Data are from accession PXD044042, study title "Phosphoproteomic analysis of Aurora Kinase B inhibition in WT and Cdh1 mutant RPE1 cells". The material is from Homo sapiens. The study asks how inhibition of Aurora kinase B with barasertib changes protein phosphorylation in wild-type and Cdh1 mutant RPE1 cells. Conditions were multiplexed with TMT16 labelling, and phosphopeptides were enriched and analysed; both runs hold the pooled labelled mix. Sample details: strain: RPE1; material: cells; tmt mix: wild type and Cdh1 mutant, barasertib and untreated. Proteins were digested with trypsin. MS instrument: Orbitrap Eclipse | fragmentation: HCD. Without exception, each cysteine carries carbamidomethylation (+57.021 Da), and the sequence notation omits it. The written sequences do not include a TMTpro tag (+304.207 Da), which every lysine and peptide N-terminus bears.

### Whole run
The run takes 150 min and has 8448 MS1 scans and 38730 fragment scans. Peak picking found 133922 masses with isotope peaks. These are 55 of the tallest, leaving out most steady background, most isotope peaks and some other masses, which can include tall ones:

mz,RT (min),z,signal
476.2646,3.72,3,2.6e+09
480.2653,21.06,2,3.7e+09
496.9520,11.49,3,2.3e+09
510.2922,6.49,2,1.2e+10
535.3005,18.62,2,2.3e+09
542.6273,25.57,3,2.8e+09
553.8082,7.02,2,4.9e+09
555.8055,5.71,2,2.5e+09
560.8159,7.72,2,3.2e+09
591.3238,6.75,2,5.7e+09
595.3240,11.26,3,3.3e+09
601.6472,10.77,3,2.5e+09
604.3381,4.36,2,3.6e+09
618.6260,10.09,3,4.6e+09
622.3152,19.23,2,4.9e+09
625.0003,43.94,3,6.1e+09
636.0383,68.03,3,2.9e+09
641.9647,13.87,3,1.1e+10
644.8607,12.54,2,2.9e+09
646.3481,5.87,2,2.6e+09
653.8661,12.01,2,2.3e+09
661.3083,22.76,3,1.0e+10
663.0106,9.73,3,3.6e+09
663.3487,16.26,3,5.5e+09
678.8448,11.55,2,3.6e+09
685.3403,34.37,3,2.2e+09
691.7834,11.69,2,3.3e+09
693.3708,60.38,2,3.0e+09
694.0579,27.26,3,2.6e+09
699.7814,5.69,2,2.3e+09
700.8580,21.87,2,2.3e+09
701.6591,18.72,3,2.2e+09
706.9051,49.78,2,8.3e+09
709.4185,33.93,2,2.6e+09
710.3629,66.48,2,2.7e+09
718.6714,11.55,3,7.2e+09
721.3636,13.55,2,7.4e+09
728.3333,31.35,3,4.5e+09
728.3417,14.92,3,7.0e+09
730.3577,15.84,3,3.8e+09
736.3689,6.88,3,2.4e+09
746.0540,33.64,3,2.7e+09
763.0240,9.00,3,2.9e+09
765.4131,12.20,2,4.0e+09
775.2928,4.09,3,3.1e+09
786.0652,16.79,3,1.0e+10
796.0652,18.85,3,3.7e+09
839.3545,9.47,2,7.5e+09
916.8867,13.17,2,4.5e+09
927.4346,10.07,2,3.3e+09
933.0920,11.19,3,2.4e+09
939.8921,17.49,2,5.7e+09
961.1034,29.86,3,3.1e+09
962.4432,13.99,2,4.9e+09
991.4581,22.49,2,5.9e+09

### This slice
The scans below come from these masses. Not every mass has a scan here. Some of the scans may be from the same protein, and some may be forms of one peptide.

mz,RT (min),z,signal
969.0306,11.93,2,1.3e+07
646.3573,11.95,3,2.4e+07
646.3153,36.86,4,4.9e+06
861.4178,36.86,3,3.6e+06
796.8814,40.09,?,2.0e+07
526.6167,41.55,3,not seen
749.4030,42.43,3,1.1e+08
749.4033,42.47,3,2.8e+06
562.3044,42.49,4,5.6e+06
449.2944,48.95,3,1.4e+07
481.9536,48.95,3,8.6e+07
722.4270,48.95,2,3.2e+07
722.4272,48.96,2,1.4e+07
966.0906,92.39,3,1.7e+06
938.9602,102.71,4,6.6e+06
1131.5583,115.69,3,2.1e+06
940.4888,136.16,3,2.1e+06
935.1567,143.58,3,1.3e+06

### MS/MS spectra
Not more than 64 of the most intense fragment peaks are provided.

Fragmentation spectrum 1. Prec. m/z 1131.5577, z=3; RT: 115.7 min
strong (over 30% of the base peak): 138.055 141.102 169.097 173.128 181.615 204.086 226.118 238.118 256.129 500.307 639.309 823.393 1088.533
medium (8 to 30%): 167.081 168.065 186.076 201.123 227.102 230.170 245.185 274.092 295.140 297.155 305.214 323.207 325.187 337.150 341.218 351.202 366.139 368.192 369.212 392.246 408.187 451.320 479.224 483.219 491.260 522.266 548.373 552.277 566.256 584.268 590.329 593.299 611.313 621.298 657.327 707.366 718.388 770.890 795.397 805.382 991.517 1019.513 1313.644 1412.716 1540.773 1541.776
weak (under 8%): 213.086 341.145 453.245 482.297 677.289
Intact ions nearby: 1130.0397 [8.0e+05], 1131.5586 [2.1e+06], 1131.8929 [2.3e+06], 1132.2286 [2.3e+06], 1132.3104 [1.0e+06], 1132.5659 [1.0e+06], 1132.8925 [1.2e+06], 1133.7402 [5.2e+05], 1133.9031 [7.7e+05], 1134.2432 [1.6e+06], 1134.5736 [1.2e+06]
Assigned peaks: y2 = 245.185, y5 = 500.307, b1 = 392.246, b2 = 552.277, b3 = 639.309, b5 = 823.393, b7 = 1019.513, y5-18 = 482.297, b3-18 = 621.298, b5-18 = 805.382, b8-98 = 1088.533, b10-98 = 1313.644, b11-98 = 1412.716, b12-98 = 1540.773, a3 = 611.313, a5 = 795.397, a7 = 991.517, internal PAS-18 = 238.118, internal PAS = 256.129, internal PQA = 297.155, internal PQV = 325.187, internal PQAA = 368.192, internal PASL = 369.212, internal PQVQ = 453.245, internal PQAAD = 483.219, internal PQAADT = 584.268, cleaved tag = 305.214, b12-98 iso1 = 1541.776
Match: SCSPSPVS[Phospho]PQVQPQAADTISDSVAVPASLL, probability 90%

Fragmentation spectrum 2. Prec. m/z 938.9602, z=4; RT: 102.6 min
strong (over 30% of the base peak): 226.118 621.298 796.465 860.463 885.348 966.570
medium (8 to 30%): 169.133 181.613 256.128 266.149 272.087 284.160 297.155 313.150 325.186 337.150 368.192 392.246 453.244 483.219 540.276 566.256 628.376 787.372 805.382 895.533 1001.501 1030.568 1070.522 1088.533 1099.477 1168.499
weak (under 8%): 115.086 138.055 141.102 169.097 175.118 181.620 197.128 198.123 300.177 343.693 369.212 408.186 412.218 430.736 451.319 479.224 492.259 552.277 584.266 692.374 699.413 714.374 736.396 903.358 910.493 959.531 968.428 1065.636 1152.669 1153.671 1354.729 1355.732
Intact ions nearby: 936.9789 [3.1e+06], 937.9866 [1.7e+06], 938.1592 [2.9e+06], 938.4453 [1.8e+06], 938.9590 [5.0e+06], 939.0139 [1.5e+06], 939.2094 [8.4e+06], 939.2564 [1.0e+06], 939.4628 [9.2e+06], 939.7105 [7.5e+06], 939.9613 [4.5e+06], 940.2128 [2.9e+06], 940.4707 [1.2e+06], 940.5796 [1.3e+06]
Relative to scan 1, this peptide measures about 360.16 Da heavier. The peaks in common include scan 1's b1 and b2. Shifted by that mass: that scan's y5 to 860.463 (y8 here).
Assigned peaks: y1 = 175.118, y4 = 492.259, y6 = 692.374, y8 = 860.463, y8^2 = 430.736, y9 = 959.531, y10 = 1030.568, b1 = 392.246, b2 = 552.277, b5 = 903.358, b7 = 1099.477, y6-64 = 628.376, y7-64 = 699.413, y8-64 = 796.465, y9-64 = 895.533, y10-64 = 966.570, y11-64 = 1065.636, y12-64 = 1152.669, y14-64 = 1354.729, b3-98 = 621.298, b5-98 = 805.382, b5-18 = 885.348, b7-98 = 1001.501, b8-98 = 1088.533, b8-18 = 1168.499, internal PAS = 256.128, internal SPV-18 = 266.149, internal SPV = 284.160, internal PQA = 297.155, internal SPQ = 313.150, internal PQV = 325.186, internal PQAA = 368.192, internal PASL = 369.212, internal VSPQ = 412.218, internal PQVQ = 453.244, internal PQAAD = 483.219, internal PQAADT = 584.266, y12-64 iso1 = 1153.671, y14-64 iso1 = 1355.732
Match: SCS[Phospho]PSPVSPQVQPQAADTISDSVAVPASLLGM[Oxidation]R, probability 90%

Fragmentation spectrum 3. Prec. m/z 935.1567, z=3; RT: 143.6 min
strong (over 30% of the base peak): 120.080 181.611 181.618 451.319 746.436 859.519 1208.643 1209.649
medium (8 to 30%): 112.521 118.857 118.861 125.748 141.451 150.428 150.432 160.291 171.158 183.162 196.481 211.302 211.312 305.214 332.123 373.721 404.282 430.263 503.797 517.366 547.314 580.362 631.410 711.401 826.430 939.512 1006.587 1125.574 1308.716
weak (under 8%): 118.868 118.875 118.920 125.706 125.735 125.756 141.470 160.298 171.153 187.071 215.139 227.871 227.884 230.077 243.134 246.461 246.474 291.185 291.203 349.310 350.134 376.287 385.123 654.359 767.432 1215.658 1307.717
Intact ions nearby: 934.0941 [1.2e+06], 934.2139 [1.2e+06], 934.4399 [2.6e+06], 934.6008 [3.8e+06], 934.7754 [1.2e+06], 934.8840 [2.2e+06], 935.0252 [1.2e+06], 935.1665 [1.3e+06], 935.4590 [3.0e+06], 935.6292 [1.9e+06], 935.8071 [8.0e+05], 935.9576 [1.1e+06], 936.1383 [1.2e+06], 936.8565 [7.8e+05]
Assigned peaks: y1 = 451.319, y2 = 580.362, y3 = 711.401, y4 = 826.430, y5 = 939.512, y7 = 1125.574, b1 = 404.282, b2 = 517.366, b3 = 631.410, b4 = 746.436, b5 = 859.519, b6 = 1006.587, b8 = 1208.643, b9 = 1307.717, a1 = 376.287, internal EG = 187.071, internal LE-28 = 215.139, internal ND = 230.077, internal LE = 243.134, internal FSD-18 = 332.123, internal FSD = 350.134, F immonium = 120.080, cleaved tag = 305.214, b8 iso1 = 1209.649
Match: VINDLFSDVLEEGELDMEK, probability 99%

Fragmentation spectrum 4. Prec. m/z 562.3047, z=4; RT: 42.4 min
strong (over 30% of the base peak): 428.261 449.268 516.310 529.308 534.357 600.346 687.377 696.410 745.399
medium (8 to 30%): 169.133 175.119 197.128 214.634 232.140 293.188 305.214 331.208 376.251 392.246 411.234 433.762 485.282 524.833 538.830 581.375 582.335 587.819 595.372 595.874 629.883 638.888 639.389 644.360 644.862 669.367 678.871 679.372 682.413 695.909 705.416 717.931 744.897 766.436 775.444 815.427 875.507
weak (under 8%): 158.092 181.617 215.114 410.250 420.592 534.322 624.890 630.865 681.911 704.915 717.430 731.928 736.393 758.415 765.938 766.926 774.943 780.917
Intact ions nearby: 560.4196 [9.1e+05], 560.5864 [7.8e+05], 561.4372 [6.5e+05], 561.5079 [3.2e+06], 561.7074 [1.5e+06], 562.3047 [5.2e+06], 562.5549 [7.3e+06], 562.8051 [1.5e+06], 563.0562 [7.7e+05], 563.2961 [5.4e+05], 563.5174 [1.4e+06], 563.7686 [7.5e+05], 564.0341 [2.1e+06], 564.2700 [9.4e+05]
Assigned peaks: y1 = 175.119, y2 = 232.140, y3 = 331.208, y4 = 428.261, y4^2 = 214.634, y5 = 529.308, y6 = 600.346, y7 = 687.377, y8 = 758.415, b1 = 376.251, b8^2 = 587.819, b9^2 = 644.360, b11^2 = 744.897, y1-17 = 158.092, y2-17 = 215.114, y4-18 = 410.250, y4-17 = 411.234, y6-18 = 582.335, y7-18 = 669.367, b3-98 = 516.310, b6-98^2 = 433.762, b8-98^2 = 538.830, b9-98^2 = 595.372, b10-98^2 = 638.888, b10-18^2 = 678.871, b11-98^2 = 695.909, b13-98^2 = 774.943, internal PV-28 = 169.133, internal PV = 197.128, cleaved tag = 305.214, b9-98^2 iso1 = 595.874, b10-98^2 iso1 = 639.389, b9^2 iso1 = 644.862, b10-18^2 iso1 = 679.372, b11-98^2 iso1 = 696.410, b11^2 iso1 = 745.399, b13-98^2 iso1 = 775.444
Match: AAS[Phospho]PPRPLLSNASATPVGR, probability 99%

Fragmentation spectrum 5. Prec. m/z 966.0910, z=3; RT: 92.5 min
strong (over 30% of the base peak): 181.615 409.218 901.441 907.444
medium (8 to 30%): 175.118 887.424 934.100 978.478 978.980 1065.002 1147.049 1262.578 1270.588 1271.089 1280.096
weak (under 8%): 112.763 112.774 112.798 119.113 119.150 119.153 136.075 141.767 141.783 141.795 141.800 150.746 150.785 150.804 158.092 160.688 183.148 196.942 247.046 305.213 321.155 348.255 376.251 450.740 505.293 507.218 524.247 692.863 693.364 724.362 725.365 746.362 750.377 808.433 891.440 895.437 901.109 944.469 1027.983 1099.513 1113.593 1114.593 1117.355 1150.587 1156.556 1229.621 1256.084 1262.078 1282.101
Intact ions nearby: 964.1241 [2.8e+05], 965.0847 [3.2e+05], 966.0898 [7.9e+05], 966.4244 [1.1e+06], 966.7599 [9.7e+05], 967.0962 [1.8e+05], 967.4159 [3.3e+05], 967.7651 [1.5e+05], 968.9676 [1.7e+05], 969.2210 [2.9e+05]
Assigned peaks: y1 = 175.118, y3 = 409.218, y4 = 524.247, y6 = 724.362, y7 = 887.424, y9 = 1113.593, y11^2 = 692.863, y12^2 = 750.377, b1 = 376.251, b2 = 505.293, y1-17 = 158.092, y2-17 = 321.155, y4-17 = 507.218, b5-98 = 746.362, a1 = 348.255, Y immonium = 136.075, cleaved tag = 305.213
Match: AES[Phospho]GDS[Phospho]LGSEDRDLLYSIDAYR, probability 60%; or AES[Phospho]GDSLGS[Phospho]EDRDLLYSIDAYR, probability 35%; or AESGDS[Phospho]LGS[Phospho]EDRDLLYSIDAYR, probability 5%
These differ only in where the modification sits.

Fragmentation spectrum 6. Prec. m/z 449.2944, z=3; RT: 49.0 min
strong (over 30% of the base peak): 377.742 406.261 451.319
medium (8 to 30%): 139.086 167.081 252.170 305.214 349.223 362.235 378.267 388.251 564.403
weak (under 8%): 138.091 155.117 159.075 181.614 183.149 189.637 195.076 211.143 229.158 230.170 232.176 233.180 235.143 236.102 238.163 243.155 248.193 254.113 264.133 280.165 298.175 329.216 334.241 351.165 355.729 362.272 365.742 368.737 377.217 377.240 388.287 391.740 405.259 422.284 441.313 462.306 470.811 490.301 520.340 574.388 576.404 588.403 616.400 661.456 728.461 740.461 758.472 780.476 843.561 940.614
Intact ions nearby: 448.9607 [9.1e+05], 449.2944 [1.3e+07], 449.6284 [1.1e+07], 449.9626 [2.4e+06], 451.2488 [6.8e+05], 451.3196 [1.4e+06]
Assigned peaks: y1 = 451.319, y2 = 564.403, y3 = 661.456, y4^2 = 365.742, y5 = 843.561, y5^2 = 422.284, y6 = 940.614, y6^2 = 470.811, b1 = 406.261, b3 = 616.400, a1 = 378.267, a3 = 588.403, internal S[Dehydrated]P-28 = 139.086, internal S[Dehydrated]P = 167.081, internal PI-28 = 183.149, internal PI = 211.143, internal PIS[Dehydrated] = 280.165, internal PIS[Dehydrated]P = 377.217, internal PIS[Dehydrated]PL = 490.301, cleaved tag = 305.214
Match: TPIS[Dehydrated]PLK, probability 85%; or TPLS[Dehydrated]PLK, probability 5%
Mass alone cannot separate the I and L versions.

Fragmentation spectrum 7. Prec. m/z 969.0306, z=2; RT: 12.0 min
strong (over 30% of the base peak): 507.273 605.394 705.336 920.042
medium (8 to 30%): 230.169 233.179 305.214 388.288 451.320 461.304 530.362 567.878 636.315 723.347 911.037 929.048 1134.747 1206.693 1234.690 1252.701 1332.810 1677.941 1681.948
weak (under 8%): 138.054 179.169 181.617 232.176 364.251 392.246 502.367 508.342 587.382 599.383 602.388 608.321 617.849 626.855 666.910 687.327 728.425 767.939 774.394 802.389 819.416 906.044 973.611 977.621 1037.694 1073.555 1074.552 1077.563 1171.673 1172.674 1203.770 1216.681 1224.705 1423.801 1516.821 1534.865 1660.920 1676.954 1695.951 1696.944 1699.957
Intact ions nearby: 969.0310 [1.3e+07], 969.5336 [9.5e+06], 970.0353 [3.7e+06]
Assigned peaks: y1 = 451.320, y2 = 508.342, y3 = 605.394, y4 = 1037.694, y5 = 1134.747, y5^2 = 567.878, b1 = 392.246, b2 = 507.273, b3 = 636.315, y3-18 = 587.382, y6-98 = 1203.770, y6-98^2 = 602.388, y7-98 = 1332.810, y7-98^2 = 666.910, b4-98 = 705.336, b5-98 = 802.389, b6-98 = 1234.690, b6-98^2 = 617.849, a1 = 364.251, a3 = 608.321, precursor-98^2 = 920.042, internal PK-28 = 502.367, internal PK = 530.362, cleaved tag = 305.214
Match: SDES[Phospho]PKPGK, probability 99%

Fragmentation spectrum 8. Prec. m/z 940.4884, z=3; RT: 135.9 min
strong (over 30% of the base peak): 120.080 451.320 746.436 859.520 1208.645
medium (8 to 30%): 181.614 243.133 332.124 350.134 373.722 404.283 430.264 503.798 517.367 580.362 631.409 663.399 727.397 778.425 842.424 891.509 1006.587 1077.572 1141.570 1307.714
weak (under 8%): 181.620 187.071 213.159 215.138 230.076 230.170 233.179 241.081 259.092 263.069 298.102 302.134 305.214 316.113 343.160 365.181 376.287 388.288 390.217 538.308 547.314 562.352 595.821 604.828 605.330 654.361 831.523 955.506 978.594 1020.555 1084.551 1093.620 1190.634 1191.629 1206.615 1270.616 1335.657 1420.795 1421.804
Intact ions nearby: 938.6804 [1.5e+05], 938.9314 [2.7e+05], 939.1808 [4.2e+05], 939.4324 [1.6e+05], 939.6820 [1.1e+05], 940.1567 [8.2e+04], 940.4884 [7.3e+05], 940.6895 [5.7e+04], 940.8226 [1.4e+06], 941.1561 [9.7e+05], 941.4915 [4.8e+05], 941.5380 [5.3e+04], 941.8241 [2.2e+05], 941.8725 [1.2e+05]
Against scan 3, this peptide measures about 16.00 Da heavier. The peaks in common include scan 3's b3, b4, b5, b6, b8, b9, y1 and y2. Moved by the same mass: scan 3's y3 to 727.397, y4 to 842.424, y5 to 955.506, y7 to 1141.570.
Assigned peaks: y1 = 451.320, y2 = 580.362, y3 = 727.397, y4 = 842.424, y5 = 955.506, y6 = 1084.551, y7 = 1141.570, y8 = 1270.616, b1 = 404.283, b2 = 517.367, b3 = 631.409, b4 = 746.436, b5 = 859.520, b6 = 1006.587, b7 = 1093.620, b8 = 1208.645, b9 = 1307.714, b10 = 1420.795, y2-18 = 562.352, y3-64 = 663.399, y4-64 = 778.425, y5-64 = 891.509, y6-64 = 1020.555, y7-64 = 1077.572, y8-64 = 1206.615, y9-64 = 1335.657, b8-18 = 1190.634, b8-17 = 1191.629, a1 = 376.287, a5 = 831.523, a6 = 978.594, internal EG = 187.071, internal VL = 213.159, internal LE-28 = 215.138, internal ND = 230.076, internal EE-18 = 241.081, internal LE = 243.133, internal EE = 259.092, internal DM[Oxidation] = 263.069, internal EEG-18 = 298.102, internal SDV = 302.134, internal EEG = 316.113, internal FSD-18 = 332.124, internal IND = 343.160, internal FSD = 350.134, F immonium = 120.080, cleaved tag = 305.214, b10 iso1 = 1421.804
Match: VINDLFSDVLEEGELDM[Oxidation]EK, probability 99%

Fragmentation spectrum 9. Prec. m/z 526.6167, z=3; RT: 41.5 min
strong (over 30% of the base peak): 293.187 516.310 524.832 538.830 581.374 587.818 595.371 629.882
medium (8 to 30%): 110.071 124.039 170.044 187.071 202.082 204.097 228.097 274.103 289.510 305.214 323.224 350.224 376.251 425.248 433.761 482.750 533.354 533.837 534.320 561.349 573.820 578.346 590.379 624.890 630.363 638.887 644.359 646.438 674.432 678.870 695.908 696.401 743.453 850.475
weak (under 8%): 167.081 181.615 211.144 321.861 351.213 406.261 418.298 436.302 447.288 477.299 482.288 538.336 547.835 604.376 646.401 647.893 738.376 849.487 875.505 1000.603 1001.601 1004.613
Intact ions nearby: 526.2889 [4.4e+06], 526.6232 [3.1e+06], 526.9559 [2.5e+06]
Against scan 4, the neutral mass is about 668.36 Da lighter. Shared peaks include scan 4's b1, b8^2 and b9^2.
Assigned peaks: y2 = 204.097, b1 = 376.251, b2 = 447.288, b6^2 = 482.750, b8^2 = 587.818, b9^2 = 644.359, y2-17 = 187.071, y3-17 = 274.103, y8-18 = 849.487, y8-17 = 850.475, y8-18^2 = 425.248, b3-98 = 516.310, b6-98^2 = 433.761, b7-98^2 = 482.288, b8-98^2 = 538.830, b9-98^2 = 595.371, b10-98^2 = 638.887, b10-18^2 = 678.870, b11-98^2 = 695.908, internal SN = 202.082, internal PL = 211.144, internal PPR = 351.213, internal PPRPL = 561.349, internal PPRPLL = 674.432, cleaved tag = 305.214
Match: AAS[Phospho]PPRPLLSNA, probability 99%

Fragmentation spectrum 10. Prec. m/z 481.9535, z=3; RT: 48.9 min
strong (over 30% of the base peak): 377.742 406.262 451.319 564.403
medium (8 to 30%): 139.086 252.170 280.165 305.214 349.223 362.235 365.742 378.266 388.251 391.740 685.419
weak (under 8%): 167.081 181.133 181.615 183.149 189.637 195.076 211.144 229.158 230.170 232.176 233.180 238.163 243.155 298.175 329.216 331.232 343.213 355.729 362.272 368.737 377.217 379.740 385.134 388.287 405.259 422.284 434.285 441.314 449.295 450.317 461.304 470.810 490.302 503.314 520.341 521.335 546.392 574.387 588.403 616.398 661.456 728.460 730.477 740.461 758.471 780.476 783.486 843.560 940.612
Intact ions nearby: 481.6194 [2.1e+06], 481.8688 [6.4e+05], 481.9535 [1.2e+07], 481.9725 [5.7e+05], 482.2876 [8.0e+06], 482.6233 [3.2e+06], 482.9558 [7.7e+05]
Relative to scan 6, this peptide measures about 97.98 Da heavier. The peaks in common include scan 6's b1, b3, y1, y2 and y3.
Assigned peaks: y1 = 451.319, y2 = 564.403, y3 = 661.456, y3^2 = 331.232, b1 = 406.262, b2 = 503.314, b3 = 616.398, y2-18 = 546.392, y4-98 = 730.477, y4-98^2 = 365.742, y5-98 = 843.560, y5-98^2 = 422.284, y6-98 = 940.612, y6-98^2 = 470.810, b4-98 = 685.419, a1 = 378.266, a3 = 588.403, precursor-98^3 = 449.295, internal PI-28 = 183.149, internal PI = 211.144, cleaved tag = 305.214
Match: TPIS[Phospho]PLK, probability 95%

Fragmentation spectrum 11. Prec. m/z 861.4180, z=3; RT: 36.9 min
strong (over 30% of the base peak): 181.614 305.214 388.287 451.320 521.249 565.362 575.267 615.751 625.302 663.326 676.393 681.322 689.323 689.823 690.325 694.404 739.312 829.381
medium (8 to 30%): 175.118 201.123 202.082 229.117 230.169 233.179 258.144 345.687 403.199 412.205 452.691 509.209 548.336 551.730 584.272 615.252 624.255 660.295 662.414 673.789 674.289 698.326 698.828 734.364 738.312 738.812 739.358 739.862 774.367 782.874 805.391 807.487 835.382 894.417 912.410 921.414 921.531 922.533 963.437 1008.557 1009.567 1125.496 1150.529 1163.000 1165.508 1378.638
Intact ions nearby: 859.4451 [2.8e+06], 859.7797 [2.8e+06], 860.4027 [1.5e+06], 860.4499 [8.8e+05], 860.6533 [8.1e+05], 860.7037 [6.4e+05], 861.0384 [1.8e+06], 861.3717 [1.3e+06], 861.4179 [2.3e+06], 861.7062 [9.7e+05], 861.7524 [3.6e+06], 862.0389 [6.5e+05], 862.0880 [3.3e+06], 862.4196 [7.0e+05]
Assigned peaks: y1 = 451.320, y2 = 565.362, y3 = 694.404, y4 = 807.487, y5 = 921.531, y6 = 1008.557, b5^2 = 509.209, b7^2 = 624.255, b8^2 = 673.789, b9^2 = 738.312, y2-17 = 548.336, y3-18 = 676.393, b3-98^2 = 345.687, b4-98 = 805.391, b4-98^2 = 403.199, b7-98^2 = 575.267, b7-18^2 = 615.252, b9-98^2 = 689.323, cleaved tag = 305.214, b8^2 iso1 = 674.289, b9^2 iso1 = 738.812, b9^2 iso2 = 739.312, y5 iso1 = 922.533
Match: RCS[Phospho]DNTEVEVSNLENK, probability 98%

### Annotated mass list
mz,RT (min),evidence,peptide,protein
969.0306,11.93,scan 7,SDES[Phospho]PKPGK,ANLN
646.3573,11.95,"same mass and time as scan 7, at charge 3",SDES[Phospho]PKPGK,ANLN
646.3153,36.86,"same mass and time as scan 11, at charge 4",RCS[Phospho]DNTEVEVSNLENK,ANLN
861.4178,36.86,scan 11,RCS[Phospho]DNTEVEVSNLENK,ANLN
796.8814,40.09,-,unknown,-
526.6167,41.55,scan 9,AAS[Phospho]PPRPLLSNA,ANLN
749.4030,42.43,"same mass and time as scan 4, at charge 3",AAS[Phospho]PPRPLLSNASATPVGR,ANLN
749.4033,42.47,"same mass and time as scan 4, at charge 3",AAS[Phospho]PPRPLLSNASATPVGR,ANLN
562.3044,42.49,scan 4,AAS[Phospho]PPRPLLSNASATPVGR,ANLN
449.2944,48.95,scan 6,TPIS[Dehydrated]PLK,ANLN (or a close relative)
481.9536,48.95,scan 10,TPIS[Phospho]PLK,ANLN (or a close relative)
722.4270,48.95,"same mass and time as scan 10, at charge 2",TPIS[Phospho]PLK,ANLN (or a close relative)
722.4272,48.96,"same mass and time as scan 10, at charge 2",TPIS[Phospho]PLK,ANLN (or a close relative)
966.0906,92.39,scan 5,AES[Phospho]GDS[Phospho]LGSEDRDLLYSIDAYR (site uncertain),ANLN
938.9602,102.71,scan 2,SCS[Phospho]PSPVSPQVQPQAADTISDSVAVPASLLGM[Oxidation]R,ANLN
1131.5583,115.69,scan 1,SCSPSPVS[Phospho]PQVQPQAADTISDSVAVPASLL,ANLN
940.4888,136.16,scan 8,VINDLFSDVLEEGELDM[Oxidation]EK,ANLN
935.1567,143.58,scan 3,VINDLFSDVLEEGELDMEK,ANLN

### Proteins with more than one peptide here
- Scans 1, 2, 3, 4, 5, 6, 7, 8, 9, 10 and 11: 9 peptides of Anillin (ANLN, Q9NQW6). These scans cover residues 70-85, 95-127, 180-198, 320-326, 564-582, 639-647 and 656-677 of its 1124 residues. 1 of the peptides could also come from a close relative.